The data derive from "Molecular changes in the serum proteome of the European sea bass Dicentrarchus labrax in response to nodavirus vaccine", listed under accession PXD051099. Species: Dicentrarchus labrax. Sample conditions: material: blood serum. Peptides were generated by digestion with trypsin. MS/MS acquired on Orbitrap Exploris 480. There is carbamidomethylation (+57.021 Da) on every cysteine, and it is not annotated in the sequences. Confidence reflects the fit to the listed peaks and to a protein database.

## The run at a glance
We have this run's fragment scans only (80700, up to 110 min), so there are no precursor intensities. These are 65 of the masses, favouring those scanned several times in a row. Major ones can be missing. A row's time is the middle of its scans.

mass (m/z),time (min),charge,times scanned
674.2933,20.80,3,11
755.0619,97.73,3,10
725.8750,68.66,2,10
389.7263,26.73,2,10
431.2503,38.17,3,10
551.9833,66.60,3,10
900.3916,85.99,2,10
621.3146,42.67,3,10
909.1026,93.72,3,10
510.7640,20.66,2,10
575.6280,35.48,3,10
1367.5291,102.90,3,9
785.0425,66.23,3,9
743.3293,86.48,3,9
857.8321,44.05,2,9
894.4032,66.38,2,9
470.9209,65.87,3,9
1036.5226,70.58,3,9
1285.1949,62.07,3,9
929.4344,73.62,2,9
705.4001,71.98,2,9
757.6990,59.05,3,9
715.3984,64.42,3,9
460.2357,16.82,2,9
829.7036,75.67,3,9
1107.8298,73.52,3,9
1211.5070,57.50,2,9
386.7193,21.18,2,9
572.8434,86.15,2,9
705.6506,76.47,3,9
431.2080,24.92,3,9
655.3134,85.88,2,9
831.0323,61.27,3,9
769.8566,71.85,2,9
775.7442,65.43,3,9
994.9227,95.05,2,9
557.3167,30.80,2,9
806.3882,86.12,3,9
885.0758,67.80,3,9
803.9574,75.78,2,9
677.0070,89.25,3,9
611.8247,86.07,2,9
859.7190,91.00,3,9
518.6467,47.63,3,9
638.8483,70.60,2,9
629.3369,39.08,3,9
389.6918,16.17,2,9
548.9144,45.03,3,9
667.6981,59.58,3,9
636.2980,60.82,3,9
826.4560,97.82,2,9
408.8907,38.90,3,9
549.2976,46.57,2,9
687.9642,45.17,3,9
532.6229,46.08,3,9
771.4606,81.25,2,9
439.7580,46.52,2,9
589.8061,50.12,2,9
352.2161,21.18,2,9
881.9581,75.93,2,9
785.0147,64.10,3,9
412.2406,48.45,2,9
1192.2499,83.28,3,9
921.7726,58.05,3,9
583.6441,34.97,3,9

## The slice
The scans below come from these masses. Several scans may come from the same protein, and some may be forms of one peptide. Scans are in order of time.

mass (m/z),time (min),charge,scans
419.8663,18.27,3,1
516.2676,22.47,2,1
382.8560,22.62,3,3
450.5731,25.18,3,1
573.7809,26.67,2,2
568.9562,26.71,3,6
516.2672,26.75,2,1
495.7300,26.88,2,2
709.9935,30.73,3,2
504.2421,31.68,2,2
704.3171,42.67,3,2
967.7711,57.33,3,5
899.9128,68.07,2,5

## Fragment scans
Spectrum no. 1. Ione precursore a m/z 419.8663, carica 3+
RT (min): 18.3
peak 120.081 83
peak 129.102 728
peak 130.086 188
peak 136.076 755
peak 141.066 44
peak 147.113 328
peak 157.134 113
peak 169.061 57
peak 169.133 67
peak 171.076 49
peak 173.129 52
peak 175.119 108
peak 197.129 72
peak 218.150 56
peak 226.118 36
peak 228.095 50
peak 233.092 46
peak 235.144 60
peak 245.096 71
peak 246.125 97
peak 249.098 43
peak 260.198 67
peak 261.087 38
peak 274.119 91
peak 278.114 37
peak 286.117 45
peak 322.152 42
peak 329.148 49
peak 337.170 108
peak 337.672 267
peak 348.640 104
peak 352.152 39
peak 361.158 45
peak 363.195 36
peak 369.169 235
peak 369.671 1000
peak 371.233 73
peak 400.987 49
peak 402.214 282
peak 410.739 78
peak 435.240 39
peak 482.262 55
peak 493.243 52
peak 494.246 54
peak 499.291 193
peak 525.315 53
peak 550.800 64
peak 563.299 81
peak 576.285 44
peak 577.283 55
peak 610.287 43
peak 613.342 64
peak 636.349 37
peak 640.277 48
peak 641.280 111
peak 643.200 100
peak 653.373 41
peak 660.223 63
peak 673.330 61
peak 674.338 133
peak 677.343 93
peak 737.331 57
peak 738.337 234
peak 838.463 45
Likeliest peptide: unidentified

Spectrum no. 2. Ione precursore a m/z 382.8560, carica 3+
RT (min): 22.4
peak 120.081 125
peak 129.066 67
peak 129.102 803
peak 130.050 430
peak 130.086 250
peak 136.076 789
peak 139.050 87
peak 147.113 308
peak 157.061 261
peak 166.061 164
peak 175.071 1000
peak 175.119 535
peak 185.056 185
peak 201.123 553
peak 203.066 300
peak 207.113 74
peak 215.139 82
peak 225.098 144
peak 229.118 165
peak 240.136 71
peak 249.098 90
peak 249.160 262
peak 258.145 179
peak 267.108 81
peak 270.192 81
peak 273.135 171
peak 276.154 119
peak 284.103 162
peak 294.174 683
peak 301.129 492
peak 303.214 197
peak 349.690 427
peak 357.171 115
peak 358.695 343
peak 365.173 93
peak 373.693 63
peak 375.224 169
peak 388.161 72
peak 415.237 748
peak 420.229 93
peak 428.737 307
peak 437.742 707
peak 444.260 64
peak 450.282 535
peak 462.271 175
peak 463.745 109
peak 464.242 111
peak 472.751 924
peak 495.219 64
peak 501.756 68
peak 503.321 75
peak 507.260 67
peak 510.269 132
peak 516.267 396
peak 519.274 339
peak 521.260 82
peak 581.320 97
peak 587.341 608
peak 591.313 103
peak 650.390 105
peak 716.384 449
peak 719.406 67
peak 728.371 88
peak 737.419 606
Likeliest peptide: DSDLEHFKR
Conf.: secure
Source protein: Apolipoprotein M (LOC127358085, A0A8P4G5L4)
Peak labels:
- a(2), 175.071
- y(7)²⁺, 472.751
- y(6)²⁺, 415.237
- y(4)²⁺, 294.174
- y(4), 587.341
- int(DL-CO), 201.123
- y(3), 450.282
- y(1), 175.119
- y(5), 716.384
- y(5)-H2O²⁺, 349.690
- y(8)²⁺, 516.267
- y(5)²⁺, 358.695
- b(2), 203.066
- y(2), 303.214
- b(2)-H2O, 185.056
- int(DL), 229.118
- imm. F, 120.081
- y(7)-NH3²⁺, 464.242
- y(7)-H2O²⁺, 463.745
- int(EH-H2O), 249.098
- int(EH), 267.108
- y(8)-H2O²⁺, 507.260
- int(DLEH), 495.219

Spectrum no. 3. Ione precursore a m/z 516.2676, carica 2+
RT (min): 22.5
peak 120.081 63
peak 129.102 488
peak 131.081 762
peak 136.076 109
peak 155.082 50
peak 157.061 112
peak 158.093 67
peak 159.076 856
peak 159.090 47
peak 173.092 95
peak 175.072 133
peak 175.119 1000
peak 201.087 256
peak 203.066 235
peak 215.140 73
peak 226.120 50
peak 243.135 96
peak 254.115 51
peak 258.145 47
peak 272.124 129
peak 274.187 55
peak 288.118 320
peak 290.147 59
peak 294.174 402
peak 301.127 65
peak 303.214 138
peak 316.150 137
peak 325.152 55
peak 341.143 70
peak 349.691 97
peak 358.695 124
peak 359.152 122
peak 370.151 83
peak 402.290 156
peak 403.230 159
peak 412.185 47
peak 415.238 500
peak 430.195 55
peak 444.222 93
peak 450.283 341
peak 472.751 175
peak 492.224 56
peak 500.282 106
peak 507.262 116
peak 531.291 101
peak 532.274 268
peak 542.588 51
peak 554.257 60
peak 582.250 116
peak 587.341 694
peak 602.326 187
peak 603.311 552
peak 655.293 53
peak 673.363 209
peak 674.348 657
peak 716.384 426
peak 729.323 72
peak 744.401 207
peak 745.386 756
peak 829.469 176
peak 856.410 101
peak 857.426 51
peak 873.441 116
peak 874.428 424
Relative to scan 2, this peptide measures about 115.03 Da lighter. Recurring here: scan 2's y(2), y(3), y(4), y(4)²⁺, y(5), y(5)²⁺, y(6)²⁺ and y(7)²⁺.
Likeliest peptide: SDLEHFKR
Conf.: secure
Source protein: Apolipoprotein M (LOC127358085, A0A8P4G5L4)
Peak labels:
- y(1), 175.119
- y(4), 587.341
- y(6)²⁺, 415.238
- y(5), 716.384
- y(4)²⁺, 294.174
- y(3), 450.283
- b(2), 203.066
- y(6), 829.469
- y(7)²⁺, 472.751
- y(2), 303.214
- b(3), 316.150
- a(2), 175.072
- y(5)²⁺, 358.695
- precursor-H2O²⁺, 507.262
- b(5), 582.250
- y(5)-H2O²⁺, 349.691
- b(6), 729.323
- y(1)-NH3, 158.093
- imm. F, 120.081
- a(5), 554.257

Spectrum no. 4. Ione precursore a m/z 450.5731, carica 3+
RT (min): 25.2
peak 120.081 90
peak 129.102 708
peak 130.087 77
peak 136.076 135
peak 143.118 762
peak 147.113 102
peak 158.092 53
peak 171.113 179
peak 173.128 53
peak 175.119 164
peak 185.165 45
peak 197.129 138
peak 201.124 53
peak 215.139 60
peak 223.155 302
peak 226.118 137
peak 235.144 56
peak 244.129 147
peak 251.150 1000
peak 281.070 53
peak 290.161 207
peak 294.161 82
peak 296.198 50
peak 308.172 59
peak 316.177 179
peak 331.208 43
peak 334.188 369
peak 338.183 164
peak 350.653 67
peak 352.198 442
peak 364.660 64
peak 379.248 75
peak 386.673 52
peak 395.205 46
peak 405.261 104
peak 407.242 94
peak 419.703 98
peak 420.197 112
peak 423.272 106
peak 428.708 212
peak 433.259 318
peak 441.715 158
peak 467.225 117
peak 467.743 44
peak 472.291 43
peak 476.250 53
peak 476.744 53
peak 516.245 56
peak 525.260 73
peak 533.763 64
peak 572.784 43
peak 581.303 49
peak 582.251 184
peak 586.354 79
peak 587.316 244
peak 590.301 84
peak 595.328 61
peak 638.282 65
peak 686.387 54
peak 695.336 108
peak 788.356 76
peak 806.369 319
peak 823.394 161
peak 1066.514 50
Likeliest peptide: AVIDKQIDEYR
Conf.: favoured
Peak labels:
- a(2), 143.118
- y(6)-NH3, 806.369
- y(4), 582.251
- b(2), 171.113
- y(1), 175.119
- y(2), 338.183
- y(6), 823.394
- imm. Y, 136.076
- y(3), 467.225
- y(5), 695.336
- y(9)²⁺, 590.301
- y(8)²⁺, 533.763
- y(1)-NH3, 158.092
- y(7)²⁺, 476.250
- y(8), 1066.514
- y(9)-H2O²⁺, 581.303

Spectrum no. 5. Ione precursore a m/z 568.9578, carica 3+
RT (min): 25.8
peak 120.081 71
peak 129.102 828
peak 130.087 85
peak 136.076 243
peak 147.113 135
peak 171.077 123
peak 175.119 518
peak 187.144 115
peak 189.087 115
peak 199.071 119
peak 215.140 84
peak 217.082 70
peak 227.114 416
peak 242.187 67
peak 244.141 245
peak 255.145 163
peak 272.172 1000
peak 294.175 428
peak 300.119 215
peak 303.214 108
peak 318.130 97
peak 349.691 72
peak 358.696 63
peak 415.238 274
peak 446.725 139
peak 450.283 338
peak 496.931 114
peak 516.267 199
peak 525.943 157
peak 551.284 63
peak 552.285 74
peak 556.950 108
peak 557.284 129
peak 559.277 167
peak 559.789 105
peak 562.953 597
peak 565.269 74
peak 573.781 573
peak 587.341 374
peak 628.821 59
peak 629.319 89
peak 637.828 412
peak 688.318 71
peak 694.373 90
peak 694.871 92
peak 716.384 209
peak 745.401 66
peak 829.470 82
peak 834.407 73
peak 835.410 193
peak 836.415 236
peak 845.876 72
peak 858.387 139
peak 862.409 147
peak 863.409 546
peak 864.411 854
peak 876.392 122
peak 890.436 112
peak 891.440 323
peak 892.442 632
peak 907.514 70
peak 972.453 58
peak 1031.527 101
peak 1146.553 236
Compared with scan 2, this peptide measures about 558.31 Da heavier. The peaks in common include scan 2's y(2), y(3), y(4), y(4)²⁺, y(5), y(5)²⁺, y(6)²⁺ and y(8)²⁺.
Likeliest peptide: ESTLKDSDLEHFKR
Conf.: secure
Source protein: Apolipoprotein M (LOC127358085, A0A8P4G5L4)
Peak labels:
- precursor-H2O³⁺, 562.953
- y(9)²⁺, 573.781
- y(1), 175.119
- y(4)²⁺, 294.175
- y(10)²⁺, 637.828
- y(4), 587.341
- y(3), 450.283
- y(6)²⁺, 415.238
- y(9), 1146.553
- b(3)-H2O, 300.119
- y(5), 716.384
- y(8)²⁺, 516.267
- y(13)³⁺, 525.943
- b(8)-H2O, 858.387
- b(8), 876.392
- b(2)-H2O, 199.071
- int(TL-CO), 187.144
- a(2), 189.087
- y(12)³⁺, 496.931
- y(2), 303.214
- y(8), 1031.527
- b(3), 318.130
- y(11)²⁺ isotope, 694.871
- y(11)²⁺, 694.373
- y(10)-NH3²⁺, 629.319
- int(TL), 215.140
- y(6), 829.470
- y(9)-NH3²⁺, 565.269
- y(5)-H2O²⁺, 349.691
- imm. F, 120.081
- b(2), 217.082
- int(LK), 242.187
- y(5)²⁺, 358.696
- y(10)-H2O²⁺, 628.821
- b(9)-NH3, 972.453

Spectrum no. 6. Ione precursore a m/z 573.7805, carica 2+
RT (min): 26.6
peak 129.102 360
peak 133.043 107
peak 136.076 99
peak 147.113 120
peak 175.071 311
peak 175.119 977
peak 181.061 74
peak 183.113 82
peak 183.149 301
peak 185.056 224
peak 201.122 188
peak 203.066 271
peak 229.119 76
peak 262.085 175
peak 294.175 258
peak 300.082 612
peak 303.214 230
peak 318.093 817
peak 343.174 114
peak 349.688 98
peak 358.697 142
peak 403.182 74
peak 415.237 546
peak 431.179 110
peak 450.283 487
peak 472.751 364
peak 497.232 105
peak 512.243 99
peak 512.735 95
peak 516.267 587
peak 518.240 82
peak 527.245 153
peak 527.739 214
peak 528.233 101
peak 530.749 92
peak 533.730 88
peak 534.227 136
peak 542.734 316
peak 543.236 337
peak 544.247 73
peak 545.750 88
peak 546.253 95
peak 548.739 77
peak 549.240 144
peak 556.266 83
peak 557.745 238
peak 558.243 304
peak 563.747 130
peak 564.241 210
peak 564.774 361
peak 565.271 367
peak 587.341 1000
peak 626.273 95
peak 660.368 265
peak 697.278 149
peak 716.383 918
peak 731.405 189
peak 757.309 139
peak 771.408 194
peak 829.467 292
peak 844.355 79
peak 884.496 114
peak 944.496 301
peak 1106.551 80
The same neutral mass as scan 2, at another charge, but 4 min later. The peaks in common include scan 2's y(3), y(4), y(4)²⁺, y(5), y(5)²⁺, y(6)²⁺, y(7)²⁺ and y(8)²⁺.
Likeliest peptide: DSDLEHFKR
Conf.: secure
Source protein: Apolipoprotein M (LOC127358085, A0A8P4G5L4)
Peak labels:
- y(4), 587.341
- y(1), 175.119
- y(5), 716.383
- b(3), 318.093
- b(3)-H2O, 300.082
- y(8)²⁺, 516.267
- y(6)²⁺, 415.237
- y(3), 450.283
- precursor-NH3²⁺, 565.271
- y(7)²⁺, 472.751
- precursor-H2O²⁺, 564.774
- a(2), 175.071
- y(7), 944.496
- y(6), 829.467
- b(2), 203.066
- y(4)²⁺, 294.175
- y(2), 303.214
- b(2)-H2O, 185.056
- int(DL-CO), 201.122
- b(6), 697.278
- y(5)²⁺, 358.697
- b(4), 431.179
- y(5)-H2O²⁺, 349.688
- int(DL), 229.119
- a(4), 403.182

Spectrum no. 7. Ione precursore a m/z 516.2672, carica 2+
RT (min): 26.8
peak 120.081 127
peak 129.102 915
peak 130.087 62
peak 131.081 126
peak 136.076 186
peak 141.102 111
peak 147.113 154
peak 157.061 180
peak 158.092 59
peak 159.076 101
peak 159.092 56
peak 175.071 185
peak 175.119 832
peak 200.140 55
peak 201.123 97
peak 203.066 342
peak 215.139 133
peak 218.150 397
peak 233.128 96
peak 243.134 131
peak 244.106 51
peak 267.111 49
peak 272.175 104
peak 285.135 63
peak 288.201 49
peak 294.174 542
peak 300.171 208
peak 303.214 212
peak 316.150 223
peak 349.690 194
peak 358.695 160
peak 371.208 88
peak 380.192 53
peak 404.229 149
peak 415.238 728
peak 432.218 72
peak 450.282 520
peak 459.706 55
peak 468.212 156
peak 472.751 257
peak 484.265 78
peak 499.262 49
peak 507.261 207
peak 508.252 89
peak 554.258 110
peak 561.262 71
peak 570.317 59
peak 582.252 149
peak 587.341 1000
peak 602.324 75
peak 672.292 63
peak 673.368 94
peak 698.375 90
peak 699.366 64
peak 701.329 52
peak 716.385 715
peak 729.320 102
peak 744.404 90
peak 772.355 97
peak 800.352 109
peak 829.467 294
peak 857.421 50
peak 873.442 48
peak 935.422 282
Same precursor as scan 3, but 4 min later. Recurring here: scan 3's y(3), y(4), y(4)²⁺, y(5), y(5)²⁺, y(6), y(6)²⁺ and y(7)²⁺.
Likeliest peptide: SDLEHFKR
Conf.: secure
Source protein: Apolipoprotein M (LOC127358085, A0A8P4G5L4)
Peak labels:
- y(4), 587.341
- y(1), 175.119
- y(6)²⁺, 415.238
- y(5), 716.385
- y(4)²⁺, 294.174
- y(3), 450.282
- b(2), 203.066
- y(6), 829.467
- y(7)²⁺, 472.751
- b(3), 316.150
- y(2), 303.214
- precursor-H2O²⁺, 507.261
- y(5)-H2O²⁺, 349.690
- a(2), 175.071
- y(5)²⁺, 358.695
- b(5), 582.252
- int(LE-CO), 215.139
- int(LE), 243.134
- imm. F, 120.081
- a(5), 554.258
- b(6), 729.320
- y(5)-H2O, 698.375
- int(HF), 285.135
- y(1)-NH3, 158.092
- y(4)-NH3, 570.317
- int(LEH), 380.192
- a(6), 701.329
- b(7), 857.421
- int(EH), 267.111

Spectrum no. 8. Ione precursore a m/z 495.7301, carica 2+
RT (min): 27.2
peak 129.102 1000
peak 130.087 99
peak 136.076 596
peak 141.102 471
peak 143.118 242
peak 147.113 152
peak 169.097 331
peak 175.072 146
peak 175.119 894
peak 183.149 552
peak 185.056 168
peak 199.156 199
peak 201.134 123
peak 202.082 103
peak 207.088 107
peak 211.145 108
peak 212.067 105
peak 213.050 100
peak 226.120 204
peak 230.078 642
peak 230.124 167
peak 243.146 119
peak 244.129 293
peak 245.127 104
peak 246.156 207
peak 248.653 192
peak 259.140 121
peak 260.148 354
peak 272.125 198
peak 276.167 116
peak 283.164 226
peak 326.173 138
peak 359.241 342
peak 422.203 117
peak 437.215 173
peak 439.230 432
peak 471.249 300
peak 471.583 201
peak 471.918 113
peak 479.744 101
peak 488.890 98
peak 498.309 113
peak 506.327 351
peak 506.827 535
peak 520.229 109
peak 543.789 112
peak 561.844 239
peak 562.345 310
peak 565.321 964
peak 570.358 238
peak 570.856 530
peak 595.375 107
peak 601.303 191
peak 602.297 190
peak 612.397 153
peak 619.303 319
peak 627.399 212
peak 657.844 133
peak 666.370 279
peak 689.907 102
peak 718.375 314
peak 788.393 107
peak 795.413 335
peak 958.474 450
Likeliest peptide: DSDLEHFK
Conf.: probable
Source protein: Apolipoprotein M (LOC127358085, A0A8P4G5L4)
Peak labels:
- y(1)-H2O, 129.102
- b(2)-H2O, 185.056
- y(1), 147.113
- a(2), 175.072
- y(6), 788.393
- y(1)-NH3, 130.087

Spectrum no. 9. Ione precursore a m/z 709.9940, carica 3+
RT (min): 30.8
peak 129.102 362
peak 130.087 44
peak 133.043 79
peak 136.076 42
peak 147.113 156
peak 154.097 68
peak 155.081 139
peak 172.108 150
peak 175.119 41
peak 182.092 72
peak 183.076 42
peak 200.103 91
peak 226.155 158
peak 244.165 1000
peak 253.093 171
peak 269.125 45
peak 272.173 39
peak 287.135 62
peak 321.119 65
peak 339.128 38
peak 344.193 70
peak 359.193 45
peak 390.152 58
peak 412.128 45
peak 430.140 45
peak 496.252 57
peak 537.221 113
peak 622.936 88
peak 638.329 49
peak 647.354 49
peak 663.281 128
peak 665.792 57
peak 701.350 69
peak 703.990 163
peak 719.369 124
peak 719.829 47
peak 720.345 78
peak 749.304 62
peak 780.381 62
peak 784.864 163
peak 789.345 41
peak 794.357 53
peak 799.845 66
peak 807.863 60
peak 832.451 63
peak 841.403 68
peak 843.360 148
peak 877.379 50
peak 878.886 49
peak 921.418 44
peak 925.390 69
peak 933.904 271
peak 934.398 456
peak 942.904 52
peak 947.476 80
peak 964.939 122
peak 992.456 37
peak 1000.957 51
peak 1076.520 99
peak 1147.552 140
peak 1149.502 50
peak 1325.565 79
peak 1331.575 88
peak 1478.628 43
Likeliest peptide: QASCLGFSREPDFHHDPK
Conf.: secure
Source protein: Apolipoprotein M (LOC127358085, A0A8P4G5L4)
Peak labels:
- y(2), 244.165
- b(16)-NH3²⁺, 934.398
- y(1)-H2O, 129.102
- b(16)-H2O²⁺, 933.904
- int(HD), 253.093
- precursor-H2O³⁺, 703.990
- y(13)²⁺, 784.864
- y(2)-H2O, 226.155
- y(1), 147.113
- a(2), 172.108
- y(16)²⁺, 964.939
- int(DFHH), 537.221
- b(2), 200.103
- b(12)-NH3, 1331.575
- imm. C(cam), 133.043
- b(2)-H2O, 182.092
- y(14)²⁺, 841.403
- int(PDFHHD), 749.304
- y(6), 780.381
- b(3), 287.135
- b(14)-H2O²⁺, 807.863
- int(HHD), 390.152
- b(12)-H2O²⁺, 665.792
- y(4), 496.252
- b(16)²⁺, 942.904
- b(4)-NH3, 430.140
- b(3)-H2O, 269.125
- y(3), 359.193
- y(15)²⁺, 921.418
- y(1)-NH3, 130.087
- b(13)-NH3, 1478.628
- b(2)-NH3, 183.076
- y(8), 992.456

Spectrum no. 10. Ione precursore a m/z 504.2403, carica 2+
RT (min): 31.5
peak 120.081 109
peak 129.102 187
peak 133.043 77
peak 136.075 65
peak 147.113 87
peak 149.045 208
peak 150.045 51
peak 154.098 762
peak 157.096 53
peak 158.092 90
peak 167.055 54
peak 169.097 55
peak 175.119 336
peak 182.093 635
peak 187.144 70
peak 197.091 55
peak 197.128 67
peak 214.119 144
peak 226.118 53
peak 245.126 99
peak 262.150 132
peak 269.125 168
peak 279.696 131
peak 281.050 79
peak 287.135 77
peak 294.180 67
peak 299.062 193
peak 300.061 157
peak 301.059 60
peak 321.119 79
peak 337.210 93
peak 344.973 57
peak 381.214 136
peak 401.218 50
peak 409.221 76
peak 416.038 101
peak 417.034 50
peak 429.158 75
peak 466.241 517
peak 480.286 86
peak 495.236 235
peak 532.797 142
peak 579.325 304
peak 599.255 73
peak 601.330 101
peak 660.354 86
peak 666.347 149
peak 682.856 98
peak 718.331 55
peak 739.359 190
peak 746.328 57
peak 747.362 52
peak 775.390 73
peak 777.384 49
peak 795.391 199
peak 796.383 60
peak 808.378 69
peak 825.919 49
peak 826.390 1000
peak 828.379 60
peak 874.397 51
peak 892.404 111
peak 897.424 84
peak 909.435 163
Likeliest peptide: unassigned

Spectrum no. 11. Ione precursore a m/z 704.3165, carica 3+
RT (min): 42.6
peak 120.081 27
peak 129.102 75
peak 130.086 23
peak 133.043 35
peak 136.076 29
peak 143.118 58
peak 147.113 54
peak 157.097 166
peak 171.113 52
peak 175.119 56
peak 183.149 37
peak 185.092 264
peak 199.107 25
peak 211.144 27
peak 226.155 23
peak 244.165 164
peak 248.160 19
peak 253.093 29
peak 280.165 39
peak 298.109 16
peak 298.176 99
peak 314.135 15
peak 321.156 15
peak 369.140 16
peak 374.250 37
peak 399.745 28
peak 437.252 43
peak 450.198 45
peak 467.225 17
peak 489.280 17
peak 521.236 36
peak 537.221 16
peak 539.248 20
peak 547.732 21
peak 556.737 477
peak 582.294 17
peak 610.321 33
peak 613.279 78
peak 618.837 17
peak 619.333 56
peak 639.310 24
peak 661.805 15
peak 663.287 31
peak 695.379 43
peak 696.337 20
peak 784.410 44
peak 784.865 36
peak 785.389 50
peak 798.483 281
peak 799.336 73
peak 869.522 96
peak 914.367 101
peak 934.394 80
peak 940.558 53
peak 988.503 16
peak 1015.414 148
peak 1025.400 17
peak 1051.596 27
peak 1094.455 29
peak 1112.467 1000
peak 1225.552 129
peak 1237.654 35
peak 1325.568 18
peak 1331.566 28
Against scan 9, this peptide measures about 17.03 Da lighter. Recurring here: scan 9's y(1), y(2) and y(13)²⁺. Moved by the same mass, divided by the ion's charge: that scan's b(16)²⁺ to 934.394.
Likeliest peptide: (-17.03)-QASCLGFSREPDFHHDPK
Conf.: probable
Source protein: Apolipoprotein M (LOC127358085, A0A8P4G5L4)
Peak labels:
- y(2), 244.165
- b(16)²⁺, 934.394
- y(1)-H2O, 129.102
- y(1), 147.113
- y(13)²⁺, 784.865
- imm. C(cam), 133.043
- b(12), 1331.566
- imm. F, 120.081
- y(10)²⁺, 639.310
- y(2)-H2O, 226.155
- y(1)-NH3, 130.086

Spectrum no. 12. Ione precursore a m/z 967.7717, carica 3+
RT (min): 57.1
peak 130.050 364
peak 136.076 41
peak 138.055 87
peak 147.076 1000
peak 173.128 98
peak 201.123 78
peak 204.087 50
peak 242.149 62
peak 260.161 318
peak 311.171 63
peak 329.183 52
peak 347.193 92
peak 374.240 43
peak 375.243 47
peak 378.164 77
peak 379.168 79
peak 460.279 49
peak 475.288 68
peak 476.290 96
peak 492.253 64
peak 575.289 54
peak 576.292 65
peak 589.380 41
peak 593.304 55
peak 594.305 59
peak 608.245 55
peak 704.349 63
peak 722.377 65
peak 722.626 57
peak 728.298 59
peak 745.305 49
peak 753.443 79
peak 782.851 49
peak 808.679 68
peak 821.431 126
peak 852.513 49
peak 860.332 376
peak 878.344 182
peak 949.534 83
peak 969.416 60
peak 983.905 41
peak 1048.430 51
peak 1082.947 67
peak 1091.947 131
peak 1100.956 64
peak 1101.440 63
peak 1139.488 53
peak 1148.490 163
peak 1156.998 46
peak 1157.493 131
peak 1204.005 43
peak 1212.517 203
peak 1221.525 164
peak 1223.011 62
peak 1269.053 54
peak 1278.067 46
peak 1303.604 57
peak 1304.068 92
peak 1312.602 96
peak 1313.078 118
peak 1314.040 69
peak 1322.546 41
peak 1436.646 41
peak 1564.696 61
Likeliest peptide: EPDFHHDPKKDFCSEDESLQISLQ
Conf.: probable
Source protein: Apolipoprotein M (LOC127358085, A0A8P4G5L4)
Peak labels:
- y(1), 147.076
- b(7)-H2O, 860.332
- y(1)-NH3, 130.050
- y(2), 260.161
- b(20)-H2O²⁺, 1212.517
- b(7), 878.344
- b(20)²⁺, 1221.525
- b(19)-H2O²⁺, 1148.490
- b(18)-H2O²⁺, 1091.947
- b(19)²⁺, 1157.493
- b(22)-NH3²⁺, 1313.078
- int(SL-CO), 173.128
- y(3), 347.193
- int(SL), 201.123
- b(18)²⁺, 1100.956
- y(2)-H2O, 242.149
- b(5)-H2O, 608.245
- b(21)-H2O²⁺, 1269.053
- y(3)-H2O, 329.183
- b(17)-H2O²⁺, 1048.430
- b(6)-H2O, 745.305
- y(4), 460.279
- b(21)²⁺, 1278.067
- b(16)-H2O²⁺, 983.905

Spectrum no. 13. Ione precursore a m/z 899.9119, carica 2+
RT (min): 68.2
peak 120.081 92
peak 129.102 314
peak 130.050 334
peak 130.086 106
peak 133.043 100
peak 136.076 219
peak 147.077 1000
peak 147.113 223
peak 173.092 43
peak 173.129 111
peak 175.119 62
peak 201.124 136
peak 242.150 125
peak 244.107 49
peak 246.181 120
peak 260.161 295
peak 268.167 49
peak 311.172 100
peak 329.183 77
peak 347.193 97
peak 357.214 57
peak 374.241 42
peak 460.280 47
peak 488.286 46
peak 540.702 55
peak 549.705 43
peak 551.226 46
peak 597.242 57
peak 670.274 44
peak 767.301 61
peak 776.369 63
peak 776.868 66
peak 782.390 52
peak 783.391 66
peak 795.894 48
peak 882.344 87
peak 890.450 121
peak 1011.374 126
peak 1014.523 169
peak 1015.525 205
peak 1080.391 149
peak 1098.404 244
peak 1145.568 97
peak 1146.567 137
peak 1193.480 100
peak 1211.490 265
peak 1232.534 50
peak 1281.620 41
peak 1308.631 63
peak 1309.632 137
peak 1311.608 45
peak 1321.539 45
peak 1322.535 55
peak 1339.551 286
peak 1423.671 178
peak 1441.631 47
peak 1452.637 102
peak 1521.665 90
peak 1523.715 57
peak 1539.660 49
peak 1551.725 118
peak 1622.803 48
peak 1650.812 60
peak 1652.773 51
Against scan 12, the neutral mass is about 1102.48 Da lighter. Shared peaks include scan 12's y(1), y(2), y(3) and y(4). Shifted by that mass, divided by the ion's charge: scan 12's b(18)²⁺ to 549.705 (b(9)²⁺ here), b(20)²⁺ to 670.274 (b(11)²⁺ here).
Likeliest peptide: KDFCSEDESLQISLQ
Conf.: secure
Source protein: Apolipoprotein M (LOC127358085, A0A8P4G5L4)
Peak labels:
- y(1), 147.077
- y(1)-NH3, 130.050
- y(2), 260.161
- b(11), 1339.551
- b(10), 1211.490
- b(9), 1098.404
- y(9)-H2O isotope, 1015.525
- y(9)-H2O, 1014.523
- b(9)-H2O, 1080.391
- int(SL), 201.124
- b(8), 1011.374
- y(2)-H2O, 242.150
- int(SL-CO), 173.129
- b(12), 1452.637
- imm. C(cam), 133.043
- b(10)-H2O, 1193.480
- y(3), 347.193
- imm. F, 120.081
- b(13)-H2O, 1521.665
- b(7), 882.344
- y(3)-H2O, 329.183
- b(6), 767.301
- b(10)-H2O²⁺, 597.242
- b(11)-NH3, 1322.535
- b(9)-H2O²⁺, 540.702
- b(14), 1652.773
- b(13), 1539.660
- y(4), 460.280
- b(4), 551.226
- b(11)-H2O, 1321.539
- b(11)²⁺, 670.274
- b(9)²⁺, 549.705

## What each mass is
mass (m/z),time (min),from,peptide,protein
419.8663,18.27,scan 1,no label,-
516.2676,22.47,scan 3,SDLEHFKR,Apolipoprotein M (A0A8P4G5L4)
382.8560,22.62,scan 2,DSDLEHFKR,Apolipoprotein M (A0A8P4G5L4)
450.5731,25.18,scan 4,AVIDKQIDEYR (uncertain),-
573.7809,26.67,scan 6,DSDLEHFKR,Apolipoprotein M (A0A8P4G5L4)
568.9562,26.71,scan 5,ESTLKDSDLEHFKR,Apolipoprotein M (A0A8P4G5L4)
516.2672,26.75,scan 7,SDLEHFKR,Apolipoprotein M (A0A8P4G5L4)
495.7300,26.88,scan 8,DSDLEHFK,Apolipoprotein M (A0A8P4G5L4)
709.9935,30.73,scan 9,QASCLGFSREPDFHHDPK,Apolipoprotein M (A0A8P4G5L4)
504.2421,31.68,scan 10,no label,-
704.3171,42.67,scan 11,(-17.03)-QASCLGFSREPDFHHDPK,Apolipoprotein M (A0A8P4G5L4)
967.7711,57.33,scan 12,EPDFHHDPKKDFCSEDESLQISLQ,Apolipoprotein M (A0A8P4G5L4)
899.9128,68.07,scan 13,KDFCSEDESLQISLQ,Apolipoprotein M (A0A8P4G5L4)

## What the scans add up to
- Scans 2, 3, 5, 6, 7, 8, 9, 11, 12 and 13: 7 peptides of Apolipoprotein M (LOC127358085, A0A8P4G5L4). These scans cover residues 168-214 of its 214 residues.